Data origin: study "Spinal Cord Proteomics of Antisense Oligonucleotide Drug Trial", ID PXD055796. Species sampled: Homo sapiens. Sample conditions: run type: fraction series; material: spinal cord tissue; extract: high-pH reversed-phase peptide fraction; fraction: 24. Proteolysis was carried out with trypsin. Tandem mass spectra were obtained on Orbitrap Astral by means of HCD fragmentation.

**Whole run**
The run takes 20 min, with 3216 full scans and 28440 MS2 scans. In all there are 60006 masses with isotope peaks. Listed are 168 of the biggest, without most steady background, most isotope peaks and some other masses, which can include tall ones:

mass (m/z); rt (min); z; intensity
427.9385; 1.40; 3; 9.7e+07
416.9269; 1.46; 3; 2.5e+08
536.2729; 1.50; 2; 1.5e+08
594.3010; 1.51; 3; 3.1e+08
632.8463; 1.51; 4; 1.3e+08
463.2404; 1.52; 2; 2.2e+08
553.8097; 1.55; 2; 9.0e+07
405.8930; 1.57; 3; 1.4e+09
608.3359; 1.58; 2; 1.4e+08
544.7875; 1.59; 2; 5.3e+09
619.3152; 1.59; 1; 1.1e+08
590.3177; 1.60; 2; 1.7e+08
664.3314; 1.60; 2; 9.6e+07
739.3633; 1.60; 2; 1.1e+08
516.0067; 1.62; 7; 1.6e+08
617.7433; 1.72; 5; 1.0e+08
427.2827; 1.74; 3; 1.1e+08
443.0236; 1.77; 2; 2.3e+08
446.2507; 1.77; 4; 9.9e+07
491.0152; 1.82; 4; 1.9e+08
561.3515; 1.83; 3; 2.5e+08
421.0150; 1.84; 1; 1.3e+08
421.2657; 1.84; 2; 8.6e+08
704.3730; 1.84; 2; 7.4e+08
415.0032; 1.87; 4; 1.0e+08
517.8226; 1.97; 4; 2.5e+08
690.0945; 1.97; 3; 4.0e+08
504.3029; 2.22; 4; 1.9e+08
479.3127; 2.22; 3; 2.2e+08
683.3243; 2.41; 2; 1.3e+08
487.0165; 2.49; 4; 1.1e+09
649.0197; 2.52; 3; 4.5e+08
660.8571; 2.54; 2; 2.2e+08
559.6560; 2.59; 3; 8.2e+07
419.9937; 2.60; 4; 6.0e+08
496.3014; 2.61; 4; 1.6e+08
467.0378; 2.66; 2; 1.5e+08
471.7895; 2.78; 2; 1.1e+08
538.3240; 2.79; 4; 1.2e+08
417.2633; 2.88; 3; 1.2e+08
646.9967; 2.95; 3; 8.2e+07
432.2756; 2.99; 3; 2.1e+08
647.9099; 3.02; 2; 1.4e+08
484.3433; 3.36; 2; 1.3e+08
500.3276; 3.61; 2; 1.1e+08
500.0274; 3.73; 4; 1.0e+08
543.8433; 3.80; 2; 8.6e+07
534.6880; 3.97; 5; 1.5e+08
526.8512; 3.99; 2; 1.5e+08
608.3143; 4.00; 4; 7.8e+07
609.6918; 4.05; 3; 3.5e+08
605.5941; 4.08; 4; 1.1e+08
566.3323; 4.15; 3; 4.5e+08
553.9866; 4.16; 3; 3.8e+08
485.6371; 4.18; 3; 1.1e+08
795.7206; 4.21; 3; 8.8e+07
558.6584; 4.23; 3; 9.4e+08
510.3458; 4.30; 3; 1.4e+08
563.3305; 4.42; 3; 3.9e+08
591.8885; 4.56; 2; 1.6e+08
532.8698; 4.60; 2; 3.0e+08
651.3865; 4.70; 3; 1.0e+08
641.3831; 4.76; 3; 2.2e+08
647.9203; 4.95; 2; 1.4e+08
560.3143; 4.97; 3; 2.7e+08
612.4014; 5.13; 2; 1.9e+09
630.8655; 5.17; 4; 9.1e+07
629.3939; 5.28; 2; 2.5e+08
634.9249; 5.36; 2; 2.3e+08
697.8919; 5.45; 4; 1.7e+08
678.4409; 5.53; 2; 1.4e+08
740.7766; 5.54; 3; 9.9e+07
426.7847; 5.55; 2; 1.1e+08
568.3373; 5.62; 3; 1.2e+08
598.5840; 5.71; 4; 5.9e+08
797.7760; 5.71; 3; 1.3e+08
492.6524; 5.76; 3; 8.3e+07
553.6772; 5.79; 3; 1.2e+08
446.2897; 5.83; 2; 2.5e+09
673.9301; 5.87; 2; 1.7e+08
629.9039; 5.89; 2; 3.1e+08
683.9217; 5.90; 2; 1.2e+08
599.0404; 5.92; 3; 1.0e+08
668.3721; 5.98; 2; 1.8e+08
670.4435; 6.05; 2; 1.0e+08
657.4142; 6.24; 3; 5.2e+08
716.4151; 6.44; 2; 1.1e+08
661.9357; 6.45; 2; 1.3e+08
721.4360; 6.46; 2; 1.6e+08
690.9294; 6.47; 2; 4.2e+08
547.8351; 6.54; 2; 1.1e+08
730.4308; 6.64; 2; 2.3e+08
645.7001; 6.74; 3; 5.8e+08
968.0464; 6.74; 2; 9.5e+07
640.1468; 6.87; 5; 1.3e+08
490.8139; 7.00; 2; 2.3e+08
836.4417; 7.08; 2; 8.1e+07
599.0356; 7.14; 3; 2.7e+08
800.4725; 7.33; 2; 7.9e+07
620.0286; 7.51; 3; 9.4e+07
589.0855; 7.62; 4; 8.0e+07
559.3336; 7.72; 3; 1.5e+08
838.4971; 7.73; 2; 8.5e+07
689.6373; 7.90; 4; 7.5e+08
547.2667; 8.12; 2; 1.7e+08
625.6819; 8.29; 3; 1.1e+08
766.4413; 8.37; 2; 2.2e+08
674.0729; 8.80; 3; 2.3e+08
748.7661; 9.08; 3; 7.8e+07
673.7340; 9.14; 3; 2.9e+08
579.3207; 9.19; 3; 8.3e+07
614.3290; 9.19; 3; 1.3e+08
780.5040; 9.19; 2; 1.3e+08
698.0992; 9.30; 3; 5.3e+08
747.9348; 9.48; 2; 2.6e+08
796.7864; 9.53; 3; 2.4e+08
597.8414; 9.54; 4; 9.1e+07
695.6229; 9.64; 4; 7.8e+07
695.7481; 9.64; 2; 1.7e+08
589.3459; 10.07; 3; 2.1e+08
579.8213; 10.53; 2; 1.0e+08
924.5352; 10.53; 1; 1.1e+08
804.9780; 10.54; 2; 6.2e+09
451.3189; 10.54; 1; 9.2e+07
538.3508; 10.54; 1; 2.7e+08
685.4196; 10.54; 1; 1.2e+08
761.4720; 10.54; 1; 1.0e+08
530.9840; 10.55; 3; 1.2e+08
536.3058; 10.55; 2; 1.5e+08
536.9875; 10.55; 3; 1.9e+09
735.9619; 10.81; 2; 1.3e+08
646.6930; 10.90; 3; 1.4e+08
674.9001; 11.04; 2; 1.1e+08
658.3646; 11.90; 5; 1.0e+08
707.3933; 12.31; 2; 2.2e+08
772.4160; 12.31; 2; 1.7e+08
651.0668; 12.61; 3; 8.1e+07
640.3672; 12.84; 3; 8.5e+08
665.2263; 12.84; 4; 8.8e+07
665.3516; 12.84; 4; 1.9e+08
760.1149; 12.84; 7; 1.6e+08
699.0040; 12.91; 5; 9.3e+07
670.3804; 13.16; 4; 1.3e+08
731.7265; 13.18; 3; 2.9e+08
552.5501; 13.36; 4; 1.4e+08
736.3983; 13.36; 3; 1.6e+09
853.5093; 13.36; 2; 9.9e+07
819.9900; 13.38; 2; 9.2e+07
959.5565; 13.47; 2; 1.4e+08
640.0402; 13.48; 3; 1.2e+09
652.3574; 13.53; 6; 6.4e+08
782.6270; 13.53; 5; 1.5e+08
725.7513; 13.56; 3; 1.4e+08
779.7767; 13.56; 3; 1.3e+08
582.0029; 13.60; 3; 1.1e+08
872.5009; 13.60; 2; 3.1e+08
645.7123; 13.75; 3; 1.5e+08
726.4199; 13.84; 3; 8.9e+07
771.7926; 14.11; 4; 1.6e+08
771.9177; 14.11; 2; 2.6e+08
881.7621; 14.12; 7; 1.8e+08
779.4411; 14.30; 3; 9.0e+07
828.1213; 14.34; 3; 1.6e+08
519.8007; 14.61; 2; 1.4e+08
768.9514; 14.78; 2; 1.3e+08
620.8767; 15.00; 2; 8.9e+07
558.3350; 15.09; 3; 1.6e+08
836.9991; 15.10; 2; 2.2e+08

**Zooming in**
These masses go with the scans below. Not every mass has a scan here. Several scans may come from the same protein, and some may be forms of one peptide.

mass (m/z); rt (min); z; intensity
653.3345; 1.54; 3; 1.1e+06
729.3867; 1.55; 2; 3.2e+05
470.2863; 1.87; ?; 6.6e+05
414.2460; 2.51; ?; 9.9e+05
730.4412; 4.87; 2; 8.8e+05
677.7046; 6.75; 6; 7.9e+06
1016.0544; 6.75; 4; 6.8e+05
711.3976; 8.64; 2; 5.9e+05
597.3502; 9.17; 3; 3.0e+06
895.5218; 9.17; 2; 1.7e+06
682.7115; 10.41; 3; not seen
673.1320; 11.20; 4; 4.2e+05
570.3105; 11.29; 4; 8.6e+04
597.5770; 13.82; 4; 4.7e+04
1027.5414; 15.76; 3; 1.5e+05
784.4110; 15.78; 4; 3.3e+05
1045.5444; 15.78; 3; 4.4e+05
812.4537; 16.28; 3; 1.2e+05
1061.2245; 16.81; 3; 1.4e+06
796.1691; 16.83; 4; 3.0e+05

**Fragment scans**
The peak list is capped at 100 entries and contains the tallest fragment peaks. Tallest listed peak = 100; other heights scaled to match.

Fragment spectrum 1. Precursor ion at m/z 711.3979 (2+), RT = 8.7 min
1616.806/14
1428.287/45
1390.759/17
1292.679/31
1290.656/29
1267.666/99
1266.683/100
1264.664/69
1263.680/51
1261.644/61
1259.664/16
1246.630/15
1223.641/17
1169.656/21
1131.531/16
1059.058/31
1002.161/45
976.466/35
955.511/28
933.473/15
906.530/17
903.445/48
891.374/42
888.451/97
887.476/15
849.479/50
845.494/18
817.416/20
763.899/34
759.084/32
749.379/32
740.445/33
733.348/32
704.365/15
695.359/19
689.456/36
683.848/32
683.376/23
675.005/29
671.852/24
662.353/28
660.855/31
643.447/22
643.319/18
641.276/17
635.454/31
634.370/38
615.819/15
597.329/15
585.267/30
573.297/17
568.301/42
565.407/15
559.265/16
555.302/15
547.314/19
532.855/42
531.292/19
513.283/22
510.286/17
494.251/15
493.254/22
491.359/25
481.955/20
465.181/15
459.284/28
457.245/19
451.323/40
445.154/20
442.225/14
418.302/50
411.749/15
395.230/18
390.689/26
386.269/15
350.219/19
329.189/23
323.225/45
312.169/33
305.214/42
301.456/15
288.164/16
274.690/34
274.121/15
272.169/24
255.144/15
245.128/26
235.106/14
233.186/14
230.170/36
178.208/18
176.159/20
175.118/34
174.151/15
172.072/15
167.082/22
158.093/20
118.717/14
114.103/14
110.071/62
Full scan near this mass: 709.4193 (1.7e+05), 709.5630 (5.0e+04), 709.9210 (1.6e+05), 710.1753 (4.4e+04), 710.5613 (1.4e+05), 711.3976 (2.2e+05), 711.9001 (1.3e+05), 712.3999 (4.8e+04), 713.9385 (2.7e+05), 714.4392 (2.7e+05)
Annotation:
y1 +R: 175.118
y2 +P: 272.169
y3 +G: 329.189
y6 +C(cam)PF: 733.348
y8 +GL: 903.445
b1 +(tmtpro)-I: 418.302
b4 +TGL: 689.456
b5 +C(cam): 849.479
y1-NH3: 158.093
y2-NH3: 255.144
y3-NH3: 312.169
a2: 491.359
whole tag: 305.214
Interpretation: (tmtpro)-ITGLC(cam)PFGPR
Confidence in the match: high
Could also be: none close

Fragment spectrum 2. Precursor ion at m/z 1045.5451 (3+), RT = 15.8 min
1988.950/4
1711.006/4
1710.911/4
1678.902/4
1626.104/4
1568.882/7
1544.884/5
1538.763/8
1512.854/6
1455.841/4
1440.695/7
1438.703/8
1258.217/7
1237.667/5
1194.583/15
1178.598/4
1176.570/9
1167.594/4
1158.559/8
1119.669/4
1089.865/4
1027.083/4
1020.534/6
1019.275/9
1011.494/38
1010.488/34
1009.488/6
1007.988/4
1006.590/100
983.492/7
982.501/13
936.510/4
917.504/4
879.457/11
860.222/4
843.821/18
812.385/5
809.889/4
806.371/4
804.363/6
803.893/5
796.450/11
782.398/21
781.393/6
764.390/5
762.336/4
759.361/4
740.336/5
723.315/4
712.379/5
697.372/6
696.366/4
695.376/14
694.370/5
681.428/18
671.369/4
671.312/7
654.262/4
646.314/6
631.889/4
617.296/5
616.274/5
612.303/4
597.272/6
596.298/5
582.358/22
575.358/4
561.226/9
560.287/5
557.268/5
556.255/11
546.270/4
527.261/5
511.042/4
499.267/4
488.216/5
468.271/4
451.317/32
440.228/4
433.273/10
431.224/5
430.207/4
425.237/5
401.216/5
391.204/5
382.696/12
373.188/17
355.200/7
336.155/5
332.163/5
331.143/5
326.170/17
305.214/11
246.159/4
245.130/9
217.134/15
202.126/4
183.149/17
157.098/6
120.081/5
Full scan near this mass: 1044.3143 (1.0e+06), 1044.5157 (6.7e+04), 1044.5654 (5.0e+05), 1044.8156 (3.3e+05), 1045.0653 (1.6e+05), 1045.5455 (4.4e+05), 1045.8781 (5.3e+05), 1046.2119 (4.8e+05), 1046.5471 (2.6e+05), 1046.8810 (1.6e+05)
Annotation:
y1 +K(tmtpro): 451.317
y2 +M: 582.358
y3 +V: 681.428
y4 +D: 796.450
y6 +PL: 1006.590
y7 +L: 1119.669
y12: 1568.882
b1 +(tmtpro)-Q: 433.273
b3 +FD: 695.376
b4 +S: 782.398
b5 +P: 879.457
b6 +M: 1010.488
b8 +PS: 1194.583
b10 +PF: 1438.703
y13-H2O: 1678.902
b4-H2O: 764.390
b8-H2O: 1176.570
a6: 982.501
internal PLD: 326.170
internal SFT: 336.155
internal PFQ: 373.188
internal PLDV: 425.237
internal PFQG: 430.207
internal PSPFQ: 557.268
Imm-F: 120.081
whole tag: 305.214
b6 isotope: 1011.494
Interpretation: (tmtpro)-QFDSPMPSPFQGGSFTLPLDVMK(tmtpro)
Confidence in the match: very high
Could also be: none close

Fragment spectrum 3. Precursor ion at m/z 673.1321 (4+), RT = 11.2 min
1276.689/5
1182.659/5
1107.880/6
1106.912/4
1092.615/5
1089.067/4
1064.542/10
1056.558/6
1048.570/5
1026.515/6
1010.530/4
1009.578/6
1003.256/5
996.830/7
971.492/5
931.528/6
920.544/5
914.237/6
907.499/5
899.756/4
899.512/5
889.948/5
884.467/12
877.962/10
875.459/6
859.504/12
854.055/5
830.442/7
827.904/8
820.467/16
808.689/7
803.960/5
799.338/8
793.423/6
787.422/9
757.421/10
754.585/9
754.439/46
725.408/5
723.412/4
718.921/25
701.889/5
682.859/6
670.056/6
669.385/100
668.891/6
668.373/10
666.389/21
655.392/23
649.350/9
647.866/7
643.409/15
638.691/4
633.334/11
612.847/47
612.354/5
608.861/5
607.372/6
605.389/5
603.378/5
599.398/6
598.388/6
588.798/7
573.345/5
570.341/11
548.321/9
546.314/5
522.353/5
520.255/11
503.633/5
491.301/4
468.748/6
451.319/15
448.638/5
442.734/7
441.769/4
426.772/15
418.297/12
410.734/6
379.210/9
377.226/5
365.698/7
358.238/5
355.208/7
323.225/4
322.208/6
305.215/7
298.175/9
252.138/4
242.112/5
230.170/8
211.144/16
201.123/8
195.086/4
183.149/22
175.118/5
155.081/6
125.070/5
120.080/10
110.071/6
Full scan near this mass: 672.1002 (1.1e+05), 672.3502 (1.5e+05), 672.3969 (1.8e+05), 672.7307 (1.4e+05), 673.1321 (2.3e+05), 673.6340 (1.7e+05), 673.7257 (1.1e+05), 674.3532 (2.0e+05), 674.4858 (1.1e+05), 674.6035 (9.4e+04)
Annotation:
y1 +R: 175.118
y4 +TPM(ox): 520.255
y5 +L: 633.334
y6²⁺ +P: 365.698
y7 +G: 787.422
y8 +P: 884.467
y8²⁺: 442.734
y9 +S: 971.492
b2²⁺ +(tmtpro)-K(tmtpro)D: 426.772
b3²⁺ +E: 491.301
b5²⁺ +WG: 612.847
b6²⁺ +L: 669.385
b7²⁺ +V: 718.921
b8²⁺ +A: 754.439
b10²⁺ +PI: 859.504
y3-CH4SO: 355.208
y6-CH4SO: 666.389
y7-CH4SO: 723.412
y8-CH4SO: 820.467
y8-CH4SO²⁺: 410.734
y9-CH4SO: 907.499
prec-H2O⁴⁺: 668.373
internal SPG: 242.112
internal PIS: 298.175
whole tag: 305.215
Interpretation: (tmtpro)-K(tmtpro)DEWGLVAPISPGPLTPM(ox)R selected as M+1
Confidence in the match: high
Could also be: none close

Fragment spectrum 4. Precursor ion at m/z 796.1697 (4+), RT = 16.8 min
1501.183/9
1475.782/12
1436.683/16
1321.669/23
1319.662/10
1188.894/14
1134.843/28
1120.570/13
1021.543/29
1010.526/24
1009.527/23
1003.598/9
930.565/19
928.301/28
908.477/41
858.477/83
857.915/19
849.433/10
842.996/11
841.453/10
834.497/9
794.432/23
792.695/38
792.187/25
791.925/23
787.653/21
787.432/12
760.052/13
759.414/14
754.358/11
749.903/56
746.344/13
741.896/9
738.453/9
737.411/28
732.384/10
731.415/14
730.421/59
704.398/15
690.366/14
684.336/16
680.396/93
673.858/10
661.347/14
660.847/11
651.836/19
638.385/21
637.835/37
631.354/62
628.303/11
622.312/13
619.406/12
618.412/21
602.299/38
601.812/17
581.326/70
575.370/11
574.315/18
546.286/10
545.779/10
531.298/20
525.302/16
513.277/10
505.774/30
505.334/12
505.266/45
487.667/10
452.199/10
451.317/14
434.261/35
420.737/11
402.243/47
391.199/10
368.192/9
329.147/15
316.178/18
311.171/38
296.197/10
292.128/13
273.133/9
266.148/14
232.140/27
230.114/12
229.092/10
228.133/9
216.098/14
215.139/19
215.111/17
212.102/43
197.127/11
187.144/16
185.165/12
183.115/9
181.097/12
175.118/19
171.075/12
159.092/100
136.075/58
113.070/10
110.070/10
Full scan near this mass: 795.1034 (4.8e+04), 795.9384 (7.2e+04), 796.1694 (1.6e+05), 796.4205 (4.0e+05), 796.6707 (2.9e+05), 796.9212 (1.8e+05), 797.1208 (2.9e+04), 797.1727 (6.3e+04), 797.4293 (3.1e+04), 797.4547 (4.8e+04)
Annotation:
y1 +R: 175.118
y2 +G: 232.140
y4 +GI: 402.243
y6 +TQ: 631.354
y6²⁺: 316.178
y7 +V: 730.421
y8 +Q: 858.477
y9 +Y: 1021.543
y11 +NW: 1321.669
y11²⁺: 661.347
y12 +D: 1436.683
b1 +(tmtpro)-E: 434.261
b2 +F: 581.326
b3 +V: 680.396
b4 +G: 737.411
b5 +G: 794.432
b6 +N: 908.477
b7 +T: 1009.527
y2-NH3: 215.111
y5-NH3: 513.277
y8-NH3: 841.453
y8-H2O²⁺: 420.737
prec-NH3⁴⁺: 791.925
internal LT-CO: 187.144
internal LT-H2O: 197.127
internal PN: 212.102
internal LT: 215.139
internal NT: 216.098
internal QV: 228.133
internal GGN: 229.092
internal TQ: 230.114
internal YQ: 292.128
internal PNV: 311.171
internal VDN: 329.147
internal YQV: 391.199
internal PNVLT: 525.302
internal PNVLTL: 638.385
Imm-Y: 136.075
Imm-W: 159.092
b7 isotope: 1010.526
Interpretation: (tmtpro)-EFVGGNTPNVLTLVDNWYQVTQGIGR
Confidence in the match: very high
Could also be: none close

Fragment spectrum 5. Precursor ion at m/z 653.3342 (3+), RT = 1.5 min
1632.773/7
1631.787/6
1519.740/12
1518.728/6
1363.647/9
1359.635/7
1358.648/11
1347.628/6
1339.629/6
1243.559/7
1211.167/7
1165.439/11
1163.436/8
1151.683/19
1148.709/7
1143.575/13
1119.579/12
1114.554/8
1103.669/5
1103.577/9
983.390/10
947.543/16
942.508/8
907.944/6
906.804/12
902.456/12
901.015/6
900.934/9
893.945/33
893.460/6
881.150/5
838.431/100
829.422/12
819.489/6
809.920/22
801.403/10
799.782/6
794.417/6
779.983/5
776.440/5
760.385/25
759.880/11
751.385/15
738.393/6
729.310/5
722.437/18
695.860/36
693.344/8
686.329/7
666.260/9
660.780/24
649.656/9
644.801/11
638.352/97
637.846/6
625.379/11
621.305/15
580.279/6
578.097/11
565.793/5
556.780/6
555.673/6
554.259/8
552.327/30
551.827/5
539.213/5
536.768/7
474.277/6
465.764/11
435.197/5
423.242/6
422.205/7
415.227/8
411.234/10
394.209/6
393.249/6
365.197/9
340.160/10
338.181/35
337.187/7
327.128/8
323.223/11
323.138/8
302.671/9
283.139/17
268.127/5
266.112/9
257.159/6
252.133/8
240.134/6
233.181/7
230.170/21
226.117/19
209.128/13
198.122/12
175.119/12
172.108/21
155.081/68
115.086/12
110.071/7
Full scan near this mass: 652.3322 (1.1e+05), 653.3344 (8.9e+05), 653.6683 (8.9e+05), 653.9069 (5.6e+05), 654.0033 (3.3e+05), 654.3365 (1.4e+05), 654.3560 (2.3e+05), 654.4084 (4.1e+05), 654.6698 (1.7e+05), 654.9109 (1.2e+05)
Annotation:
y3 +SSK(tmtpro): 625.379
y4 +P: 722.437
y6 +PQ: 947.543
y6²⁺: 474.277
y7²⁺ +R: 552.327
y9²⁺ +GD: 638.352
y10²⁺ +D: 695.860
y11²⁺ +E: 760.385
y12²⁺ +V: 809.920
y13²⁺ +G: 838.431
y14²⁺ +Q: 902.456
b2 +GP: 155.081
b3 +Q: 283.139
b4 +G: 340.160
y6-NH3²⁺: 465.764
y11-H2O²⁺: 751.385
y12-NH3²⁺: 801.403
y13-H2O²⁺: 829.422
y14-H2O²⁺: 893.460
y14-NH3²⁺: 893.945
b3-NH3: 266.112
b4-NH3: 323.138
b5-NH3: 422.205
internal PQ-CO: 198.122
internal PQ: 226.117
Interpretation: GPQGVEDGDRPQPSSK(tmtpro)
Confidence in the match: very high
Could also be: none close

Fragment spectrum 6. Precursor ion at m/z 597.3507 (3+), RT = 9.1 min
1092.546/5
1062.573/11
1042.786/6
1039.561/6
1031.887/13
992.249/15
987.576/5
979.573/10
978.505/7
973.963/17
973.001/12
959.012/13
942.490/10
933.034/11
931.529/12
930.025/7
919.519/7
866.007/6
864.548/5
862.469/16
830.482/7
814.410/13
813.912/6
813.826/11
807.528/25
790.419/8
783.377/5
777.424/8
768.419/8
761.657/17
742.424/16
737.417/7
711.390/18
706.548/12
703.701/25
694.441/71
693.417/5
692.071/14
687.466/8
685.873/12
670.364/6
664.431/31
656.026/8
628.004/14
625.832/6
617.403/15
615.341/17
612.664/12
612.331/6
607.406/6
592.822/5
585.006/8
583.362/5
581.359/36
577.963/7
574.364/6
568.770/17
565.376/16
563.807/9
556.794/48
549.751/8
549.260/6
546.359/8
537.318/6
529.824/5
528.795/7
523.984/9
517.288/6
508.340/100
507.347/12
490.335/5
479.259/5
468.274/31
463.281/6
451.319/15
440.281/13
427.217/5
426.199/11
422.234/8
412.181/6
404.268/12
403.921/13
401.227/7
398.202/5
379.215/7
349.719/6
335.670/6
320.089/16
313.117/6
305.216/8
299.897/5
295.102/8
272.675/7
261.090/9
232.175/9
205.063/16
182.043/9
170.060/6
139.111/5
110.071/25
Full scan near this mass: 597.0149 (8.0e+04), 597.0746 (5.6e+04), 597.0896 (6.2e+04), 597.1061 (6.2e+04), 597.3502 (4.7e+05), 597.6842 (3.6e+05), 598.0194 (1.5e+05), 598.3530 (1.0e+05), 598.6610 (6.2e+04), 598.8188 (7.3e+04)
Annotation:
y1 +K(tmtpro): 451.319
y2 +G: 508.340
y3 +V: 607.406
y4 +G: 664.431
b1 +(tmtpro)-Y: 468.274
b2 +I: 581.359
b3 +I: 694.441
b4 +I: 807.528
b5 +G: 864.548
b6 +D: 979.573
a1: 440.281
internal GDM(ox): 320.089
Interpretation: (tmtpro)-YIIIGDM(ox)GVGK(tmtpro)
Confidence in the match: very high
Could also be: none close

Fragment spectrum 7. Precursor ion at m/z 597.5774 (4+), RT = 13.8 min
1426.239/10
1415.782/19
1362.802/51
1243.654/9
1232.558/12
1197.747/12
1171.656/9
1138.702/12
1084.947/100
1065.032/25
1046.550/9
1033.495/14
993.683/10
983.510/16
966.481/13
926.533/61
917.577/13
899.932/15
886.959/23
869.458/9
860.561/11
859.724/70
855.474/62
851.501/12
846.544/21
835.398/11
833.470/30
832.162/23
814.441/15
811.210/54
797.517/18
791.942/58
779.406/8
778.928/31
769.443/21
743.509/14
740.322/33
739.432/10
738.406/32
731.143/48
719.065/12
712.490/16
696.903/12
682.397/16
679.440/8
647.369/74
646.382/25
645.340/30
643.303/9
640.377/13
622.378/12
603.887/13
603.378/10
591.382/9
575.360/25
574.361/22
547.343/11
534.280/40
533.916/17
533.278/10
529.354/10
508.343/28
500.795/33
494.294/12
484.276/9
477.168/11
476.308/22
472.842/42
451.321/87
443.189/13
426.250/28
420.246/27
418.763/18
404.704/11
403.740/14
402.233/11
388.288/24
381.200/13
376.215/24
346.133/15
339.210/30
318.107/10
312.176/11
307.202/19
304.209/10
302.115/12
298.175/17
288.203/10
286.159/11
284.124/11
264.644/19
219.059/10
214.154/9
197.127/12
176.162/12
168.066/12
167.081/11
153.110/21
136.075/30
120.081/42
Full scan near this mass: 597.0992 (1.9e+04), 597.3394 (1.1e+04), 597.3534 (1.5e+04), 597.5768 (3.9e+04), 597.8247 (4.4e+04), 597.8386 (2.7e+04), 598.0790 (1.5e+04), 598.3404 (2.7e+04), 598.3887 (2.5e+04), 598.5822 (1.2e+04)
Annotation: no ion series assigned
Interpretation: no reliable match

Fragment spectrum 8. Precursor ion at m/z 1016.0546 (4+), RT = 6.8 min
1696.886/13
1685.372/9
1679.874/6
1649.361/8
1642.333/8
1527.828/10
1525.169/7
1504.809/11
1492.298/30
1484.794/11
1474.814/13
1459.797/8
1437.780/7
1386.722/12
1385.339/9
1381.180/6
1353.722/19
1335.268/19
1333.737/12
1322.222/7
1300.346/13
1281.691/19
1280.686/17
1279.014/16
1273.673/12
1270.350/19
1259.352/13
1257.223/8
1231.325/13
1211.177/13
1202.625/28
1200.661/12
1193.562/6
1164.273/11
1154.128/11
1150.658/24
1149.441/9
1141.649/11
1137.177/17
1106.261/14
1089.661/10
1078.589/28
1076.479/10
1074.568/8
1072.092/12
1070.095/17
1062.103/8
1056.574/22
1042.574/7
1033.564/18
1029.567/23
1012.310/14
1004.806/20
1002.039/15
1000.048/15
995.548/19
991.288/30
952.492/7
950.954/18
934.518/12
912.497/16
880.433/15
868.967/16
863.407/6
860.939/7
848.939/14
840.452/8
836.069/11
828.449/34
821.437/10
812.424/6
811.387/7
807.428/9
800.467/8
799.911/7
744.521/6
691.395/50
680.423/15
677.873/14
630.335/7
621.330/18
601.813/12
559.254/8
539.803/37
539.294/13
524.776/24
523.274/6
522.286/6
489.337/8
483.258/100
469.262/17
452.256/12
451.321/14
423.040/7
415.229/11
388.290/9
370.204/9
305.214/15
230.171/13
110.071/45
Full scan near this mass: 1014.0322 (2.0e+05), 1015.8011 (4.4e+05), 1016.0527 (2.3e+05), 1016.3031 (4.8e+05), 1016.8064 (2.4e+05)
Annotation:
y1 +K(tmtpro): 451.321
y3 +TQ: 680.423
y4 +C(cam): 840.452
y6²⁺ +HA: 524.776
y8 +PG: 1202.625
y8²⁺: 601.813
y19²⁺: 1353.722
b2 +(tmtpro)-AL: 489.337
b4 +SD: 691.395
b5 +H: 828.449
b6²⁺ +H: 483.258
b7 +I: 1078.589
b7²⁺: 539.803
b8²⁺ +Y: 621.330
b9²⁺ +L: 677.873
b9³⁺: 452.256
b12²⁺ +EGT: 821.437
b14²⁺ +LL: 934.518
b15²⁺ +K(tmtpro): 1150.658
y18-NH3²⁺: 1280.686
b12-H2O²⁺: 812.424
b13-H2O²⁺: 868.967
b15-H2O²⁺: 1141.649
internal PNM(ox)VT: 559.254
Imm-H: 110.071
whole tag: 305.214
Interpretation: (tmtpro)-ALSDHHIYLEGTLLK(tmtpro)PNM(ox)VTPGHAC(cam)TQK(tmtpro) selected as M+1
Confidence in the match: high
Could also be: (tmtpro)-ALSDHHIYLEGTLLK(tmtpro)P(ox)NMVTPGHAC(cam)TQK(tmtpro) selected as M+1 - very low
The doubt is over which residue is modified.

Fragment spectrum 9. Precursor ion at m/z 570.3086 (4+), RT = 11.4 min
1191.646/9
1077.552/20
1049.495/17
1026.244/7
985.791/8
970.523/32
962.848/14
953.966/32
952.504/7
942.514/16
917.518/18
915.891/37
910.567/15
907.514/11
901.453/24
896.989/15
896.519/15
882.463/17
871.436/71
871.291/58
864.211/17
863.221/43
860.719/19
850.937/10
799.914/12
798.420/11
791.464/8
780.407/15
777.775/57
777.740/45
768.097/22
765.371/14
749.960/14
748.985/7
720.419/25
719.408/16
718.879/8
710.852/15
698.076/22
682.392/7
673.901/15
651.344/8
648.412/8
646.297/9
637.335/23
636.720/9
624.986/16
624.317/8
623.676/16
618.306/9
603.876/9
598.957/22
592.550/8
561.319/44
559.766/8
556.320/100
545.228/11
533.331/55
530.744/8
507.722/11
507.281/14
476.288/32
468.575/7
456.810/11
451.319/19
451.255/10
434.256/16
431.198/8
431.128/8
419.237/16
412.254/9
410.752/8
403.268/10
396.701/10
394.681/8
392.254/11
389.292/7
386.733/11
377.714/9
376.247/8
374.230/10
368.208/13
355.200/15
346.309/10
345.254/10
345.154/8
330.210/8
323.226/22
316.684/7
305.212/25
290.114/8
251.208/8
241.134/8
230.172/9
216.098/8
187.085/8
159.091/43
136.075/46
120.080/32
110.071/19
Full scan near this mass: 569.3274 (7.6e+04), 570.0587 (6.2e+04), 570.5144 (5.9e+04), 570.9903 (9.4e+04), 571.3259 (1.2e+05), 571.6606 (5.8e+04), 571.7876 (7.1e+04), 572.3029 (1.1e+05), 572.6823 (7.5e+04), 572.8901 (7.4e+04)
Annotation:
y1 +K(tmtpro): 451.319
y5: 942.514
y10²⁺: 780.407
b1 +(tmtpro)-E: 434.256
b2 +V: 533.331
b3 +W: 719.408
b4 +Y: 882.463
b10²⁺: 799.914
Imm-H: 110.071
Imm-F: 120.080
Imm-Y: 136.075
Imm-W: 159.091
whole tag: 305.212
Interpretation: (tmtpro)-EVWYFGLHYVDNK(tmtpro)
Confidence in the match: very high
Could also be: none close

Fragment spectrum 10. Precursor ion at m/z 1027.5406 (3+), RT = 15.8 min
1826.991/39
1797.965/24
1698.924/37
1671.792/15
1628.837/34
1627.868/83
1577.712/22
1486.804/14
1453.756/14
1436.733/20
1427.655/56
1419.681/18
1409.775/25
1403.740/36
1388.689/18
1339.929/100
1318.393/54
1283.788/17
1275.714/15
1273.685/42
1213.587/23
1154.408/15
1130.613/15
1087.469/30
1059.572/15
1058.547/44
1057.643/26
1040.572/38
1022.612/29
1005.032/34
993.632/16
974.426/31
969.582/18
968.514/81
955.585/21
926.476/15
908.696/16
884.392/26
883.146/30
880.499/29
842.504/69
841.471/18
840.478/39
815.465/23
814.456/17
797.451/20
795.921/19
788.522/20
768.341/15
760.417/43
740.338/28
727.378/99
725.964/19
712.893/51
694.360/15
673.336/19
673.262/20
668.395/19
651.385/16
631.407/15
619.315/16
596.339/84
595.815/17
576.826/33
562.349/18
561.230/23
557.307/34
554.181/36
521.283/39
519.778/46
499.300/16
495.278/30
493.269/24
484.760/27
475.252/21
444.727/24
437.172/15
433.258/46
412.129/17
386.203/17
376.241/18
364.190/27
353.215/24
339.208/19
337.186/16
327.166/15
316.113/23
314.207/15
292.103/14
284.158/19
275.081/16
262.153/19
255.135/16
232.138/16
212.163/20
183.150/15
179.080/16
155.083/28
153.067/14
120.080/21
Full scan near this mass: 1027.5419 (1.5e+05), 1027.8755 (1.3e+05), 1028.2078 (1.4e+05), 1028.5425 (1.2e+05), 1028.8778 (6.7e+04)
Annotation:
y2 +SR: 262.153
y8: 842.504
y9 +I: 955.585
y12 +GC(cam)T: 1273.685
y16: 1627.868
b2 +(tmtpro)-YQ: 596.339
b3 +M: 727.378
b5 +LQ: 968.514
b10: 1453.756
b10-NH3: 1436.733
Interpretation: (tmtpro)-YQMLQALTEAPGAEGC(cam)TIPLLSGLSR
Confidence in the match: high
Could also be: none close

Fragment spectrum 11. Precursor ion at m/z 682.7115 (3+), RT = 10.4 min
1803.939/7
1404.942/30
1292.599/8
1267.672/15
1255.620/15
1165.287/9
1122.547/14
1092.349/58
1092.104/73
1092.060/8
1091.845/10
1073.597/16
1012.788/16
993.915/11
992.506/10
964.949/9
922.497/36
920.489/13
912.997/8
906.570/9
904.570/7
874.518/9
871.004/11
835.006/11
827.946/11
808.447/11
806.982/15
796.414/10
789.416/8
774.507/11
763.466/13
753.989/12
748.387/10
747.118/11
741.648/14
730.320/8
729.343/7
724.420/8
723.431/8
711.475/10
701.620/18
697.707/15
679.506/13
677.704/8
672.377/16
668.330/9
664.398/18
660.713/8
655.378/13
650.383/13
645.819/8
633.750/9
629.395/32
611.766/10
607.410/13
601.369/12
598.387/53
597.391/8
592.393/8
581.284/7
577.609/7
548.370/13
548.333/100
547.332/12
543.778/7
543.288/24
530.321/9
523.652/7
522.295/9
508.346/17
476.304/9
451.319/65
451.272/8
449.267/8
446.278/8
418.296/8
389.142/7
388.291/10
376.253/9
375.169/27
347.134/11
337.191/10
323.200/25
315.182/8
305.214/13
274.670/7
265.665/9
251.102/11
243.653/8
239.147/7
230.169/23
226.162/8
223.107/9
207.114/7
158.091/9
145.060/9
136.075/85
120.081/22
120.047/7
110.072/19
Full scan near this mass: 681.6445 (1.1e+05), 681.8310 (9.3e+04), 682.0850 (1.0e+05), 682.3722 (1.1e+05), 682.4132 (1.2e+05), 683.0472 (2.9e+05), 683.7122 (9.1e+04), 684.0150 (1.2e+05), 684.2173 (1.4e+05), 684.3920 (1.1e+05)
Annotation:
y1 +K(tmtpro): 451.319
y1²⁺: 226.162
y2 +F: 598.387
y3 +I: 711.475
b1 +(tmtpro)-A: 376.253
b3 +TA: 548.333
b5 +PY: 808.447
b6 +N: 922.497
b3-H2O: 530.321
Imm-F: 120.081
Imm-Y: 136.075
whole tag: 305.214
Interpretation: (tmtpro)-ATAPYNYSYIFK(tmtpro)
Confidence in the match: very high
Could also be: none close

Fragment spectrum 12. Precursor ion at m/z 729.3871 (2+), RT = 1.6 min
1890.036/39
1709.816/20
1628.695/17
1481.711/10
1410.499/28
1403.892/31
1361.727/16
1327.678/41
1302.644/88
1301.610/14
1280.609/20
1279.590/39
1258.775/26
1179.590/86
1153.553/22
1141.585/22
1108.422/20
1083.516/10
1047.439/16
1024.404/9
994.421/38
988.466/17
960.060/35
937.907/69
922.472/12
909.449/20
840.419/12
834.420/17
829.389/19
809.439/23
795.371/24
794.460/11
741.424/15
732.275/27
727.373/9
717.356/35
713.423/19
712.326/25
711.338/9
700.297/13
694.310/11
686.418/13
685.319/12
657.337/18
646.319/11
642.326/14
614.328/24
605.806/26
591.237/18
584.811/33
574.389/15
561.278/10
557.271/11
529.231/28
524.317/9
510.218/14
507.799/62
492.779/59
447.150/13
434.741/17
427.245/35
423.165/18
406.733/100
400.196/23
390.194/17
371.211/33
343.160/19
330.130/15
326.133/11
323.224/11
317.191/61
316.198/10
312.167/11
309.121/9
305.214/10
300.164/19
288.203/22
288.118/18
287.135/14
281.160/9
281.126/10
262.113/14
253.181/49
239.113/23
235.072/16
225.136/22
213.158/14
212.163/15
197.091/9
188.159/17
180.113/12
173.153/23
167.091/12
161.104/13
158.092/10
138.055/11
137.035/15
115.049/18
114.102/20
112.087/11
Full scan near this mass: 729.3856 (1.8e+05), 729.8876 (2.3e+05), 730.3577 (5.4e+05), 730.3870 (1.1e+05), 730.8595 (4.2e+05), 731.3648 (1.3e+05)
Annotation:
y3 +AAR: 317.191
y6 +AEE: 646.319
y7 +A: 717.356
b4: 741.424
b5²⁺ +A: 406.733
b8 +AEE: 1141.585
b10²⁺ +AA: 642.326
y1-NH3: 158.092
y3-NH3: 300.164
y5-H2O: 557.271
b5-H2O: 794.460
a4: 713.423
Imm-R-NH3: 112.087
whole tag: 305.214
Interpretation: (tmtpro)-AHVEAAEEAAR
Confidence in the match: high
Could also be: none close

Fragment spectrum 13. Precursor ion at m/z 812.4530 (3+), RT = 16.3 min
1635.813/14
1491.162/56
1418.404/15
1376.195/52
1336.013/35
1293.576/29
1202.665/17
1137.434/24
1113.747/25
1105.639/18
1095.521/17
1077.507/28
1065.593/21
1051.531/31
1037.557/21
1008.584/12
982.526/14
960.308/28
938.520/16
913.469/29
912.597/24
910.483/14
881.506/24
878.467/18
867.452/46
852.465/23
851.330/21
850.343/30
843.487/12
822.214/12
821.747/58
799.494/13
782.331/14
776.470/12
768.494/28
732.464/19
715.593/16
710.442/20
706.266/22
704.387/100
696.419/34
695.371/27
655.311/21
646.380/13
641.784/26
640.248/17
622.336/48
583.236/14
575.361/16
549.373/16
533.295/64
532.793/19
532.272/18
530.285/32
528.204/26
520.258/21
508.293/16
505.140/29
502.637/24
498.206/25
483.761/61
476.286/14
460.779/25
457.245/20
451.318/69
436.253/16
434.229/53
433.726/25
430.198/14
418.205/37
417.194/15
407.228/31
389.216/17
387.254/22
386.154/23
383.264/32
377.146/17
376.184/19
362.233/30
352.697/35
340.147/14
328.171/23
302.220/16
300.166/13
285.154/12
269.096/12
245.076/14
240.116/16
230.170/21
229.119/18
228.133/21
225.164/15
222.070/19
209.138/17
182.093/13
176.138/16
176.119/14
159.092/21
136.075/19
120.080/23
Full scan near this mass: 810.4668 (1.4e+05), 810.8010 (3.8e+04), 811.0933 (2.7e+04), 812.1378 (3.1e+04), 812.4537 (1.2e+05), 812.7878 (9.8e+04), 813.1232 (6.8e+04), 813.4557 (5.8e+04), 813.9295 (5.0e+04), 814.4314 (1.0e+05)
Annotation:
y1 +K(tmtpro): 451.318
y4 +SSA: 696.419
y5 +F: 843.487
y15²⁺: 1037.557
b1 +(tmtpro)-G: 362.233
b4 +NVE: 704.387
b5 +Y: 867.452
b7 +VV: 1065.593
Imm-F: 120.080
Imm-Y: 136.075
Imm-W: 159.092
Interpretation: (tmtpro)-GNVEYVVLLDWFSSAK(tmtpro)
Confidence in the match: very high
Could also be: none close

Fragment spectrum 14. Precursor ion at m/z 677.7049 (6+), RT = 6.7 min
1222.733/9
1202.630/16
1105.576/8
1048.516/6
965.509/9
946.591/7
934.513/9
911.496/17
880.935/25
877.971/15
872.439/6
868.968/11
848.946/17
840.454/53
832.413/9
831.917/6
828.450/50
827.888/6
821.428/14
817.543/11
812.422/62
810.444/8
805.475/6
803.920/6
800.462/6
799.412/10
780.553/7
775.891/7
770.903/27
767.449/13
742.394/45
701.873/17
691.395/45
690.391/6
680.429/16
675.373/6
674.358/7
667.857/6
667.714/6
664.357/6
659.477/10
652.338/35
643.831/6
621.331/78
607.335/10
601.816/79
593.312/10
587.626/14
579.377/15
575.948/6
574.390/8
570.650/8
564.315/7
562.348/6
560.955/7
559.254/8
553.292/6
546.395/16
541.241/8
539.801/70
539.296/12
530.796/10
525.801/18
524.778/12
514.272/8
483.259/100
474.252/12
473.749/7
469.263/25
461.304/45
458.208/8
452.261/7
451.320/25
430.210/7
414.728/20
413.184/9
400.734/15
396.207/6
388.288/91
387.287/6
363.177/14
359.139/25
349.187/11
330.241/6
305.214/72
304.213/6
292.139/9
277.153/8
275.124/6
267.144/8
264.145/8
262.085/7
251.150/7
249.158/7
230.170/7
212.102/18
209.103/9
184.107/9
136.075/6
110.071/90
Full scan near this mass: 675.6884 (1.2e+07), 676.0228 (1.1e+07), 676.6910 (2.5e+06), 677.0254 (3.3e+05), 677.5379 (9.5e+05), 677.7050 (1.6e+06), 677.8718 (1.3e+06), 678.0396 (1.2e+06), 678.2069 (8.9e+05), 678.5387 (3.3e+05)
Annotation:
y1 +K(tmtpro): 451.320
y2 +Q: 579.377
y3 +T: 680.429
y4 +C(cam): 840.454
y5 +A: 911.496
y6²⁺ +H: 524.778
y7 +G: 1105.576
y7²⁺: 553.292
y8 +P: 1202.630
y8²⁺: 601.816
y9²⁺ +T: 652.338
y10²⁺ +V: 701.873
y12²⁺ +NM(ox): 832.413
y13²⁺ +P: 880.935
y13³⁺: 587.626
b4: 691.395
b5 +H: 828.450
b5²⁺: 414.728
b6 +H: 965.509
b6²⁺: 483.259
b7²⁺ +I: 539.801
b8²⁺ +Y: 621.331
b10²⁺ +LE: 742.394
b11²⁺ +G: 770.903
b11³⁺: 514.272
b12²⁺ +T: 821.428
b13²⁺ +L: 877.971
b14²⁺ +L: 934.513
b15³⁺ +K(tmtpro): 767.449
y2-NH3: 562.348
y9-NH3²⁺: 643.831
b5-H2O: 810.444
b6-H2O²⁺: 474.252
b7-H2O²⁺: 530.796
b12-H2O²⁺: 812.422
b13-H2O²⁺: 868.968
a5: 800.462
internal PN-CO: 184.107
internal HA: 209.103
internal PN: 212.102
internal IY-CO: 249.158
internal HI: 251.150
internal NM(ox): 262.085
internal HH: 275.124
internal IY: 277.153
internal PGH: 292.139
internal PNM(ox): 359.139
internal PGHA: 363.177
internal PNM(ox)V: 458.208
internal LK(tmtpro): 546.395
internal PNM(ox)VT: 559.254
internal LLK(tmtpro): 659.477
Imm-H: 110.071
Imm-Y: 136.075
whole tag: 305.214
Interpretation: (tmtpro)-ALSDHHIYLEGTLLK(tmtpro)PNM(ox)VTPGHAC(cam)TQK(tmtpro) selected as M+1
Confidence in the match: high
Could also be: none close

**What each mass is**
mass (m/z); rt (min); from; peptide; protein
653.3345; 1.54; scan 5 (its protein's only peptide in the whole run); GPQGVEDGDRPQPSSK(tmtpro); MMAB (rests on one peptide)
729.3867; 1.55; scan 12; (tmtpro)-AHVEAAEEAAR; TRIM56
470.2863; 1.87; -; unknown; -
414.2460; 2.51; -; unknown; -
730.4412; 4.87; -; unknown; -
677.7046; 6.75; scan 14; (tmtpro)-ALSDHHIYLEGTLLK(tmtpro)PNM(ox)VTPGHAC(cam)TQK(tmtpro) selected as M+1; ALDOA
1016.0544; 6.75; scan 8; (tmtpro)-ALSDHHIYLEGTLLK(tmtpro)PNM(ox)VTPGHAC(cam)TQK(tmtpro) selected as M+1 (site uncertain); ALDOA
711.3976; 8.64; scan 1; (tmtpro)-ITGLC(cam)PFGPR; TRIM56
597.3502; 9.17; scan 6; (tmtpro)-YIIIGDM(ox)GVGK(tmtpro); RAB14
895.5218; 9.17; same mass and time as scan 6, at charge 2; (tmtpro)-YIIIGDM(ox)GVGK(tmtpro); RAB14
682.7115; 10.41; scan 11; (tmtpro)-ATAPYNYSYIFK(tmtpro); RAB14
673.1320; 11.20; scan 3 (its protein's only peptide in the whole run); (tmtpro)-K(tmtpro)DEWGLVAPISPGPLTPM(ox)R selected as M+1; MAP2 (rests on one peptide)
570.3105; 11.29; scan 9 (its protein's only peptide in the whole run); (tmtpro)-EVWYFGLHYVDNK(tmtpro); EZR (rests on one peptide)
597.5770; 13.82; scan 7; unknown; -
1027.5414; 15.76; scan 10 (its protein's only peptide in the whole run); (tmtpro)-YQMLQALTEAPGAEGC(cam)TIPLLSGLSR; TIRAP (rests on one peptide)
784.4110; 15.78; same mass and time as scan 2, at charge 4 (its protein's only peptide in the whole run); (tmtpro)-QFDSPMPSPFQGGSFTLPLDVMK(tmtpro); MAP2 (rests on one peptide)
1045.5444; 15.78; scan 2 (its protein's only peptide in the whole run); (tmtpro)-QFDSPMPSPFQGGSFTLPLDVMK(tmtpro); MAP2 (rests on one peptide)
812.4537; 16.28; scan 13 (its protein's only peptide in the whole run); (tmtpro)-GNVEYVVLLDWFSSAK(tmtpro); USP8 (rests on one peptide)
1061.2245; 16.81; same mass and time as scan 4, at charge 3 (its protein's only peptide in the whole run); (tmtpro)-EFVGGNTPNVLTLVDNWYQVTQGIGR; APOL2 (rests on one peptide)
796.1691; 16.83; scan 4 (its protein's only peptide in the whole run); (tmtpro)-EFVGGNTPNVLTLVDNWYQVTQGIGR; APOL2 (rests on one peptide)

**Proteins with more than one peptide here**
- Scans 1 and 12: 2 peptides of E3 ubiquitin-protein ligase TRIM56 (TRIM56, Q9BRZ2). These scans cover residues 279-289 and 510-519 of its 755 residues.
- Scans 2 and 3: 2 peptides of Microtubule-associated protein 2 (MAP2, P11137). These scans cover residues 275-293 and 308-330 of its 1827 residues.
- Scans 6 and 11: 2 peptides of Ras-related protein Rab-14 (RAB14, P61106). These scans cover residues 2-24 of its 215 residues.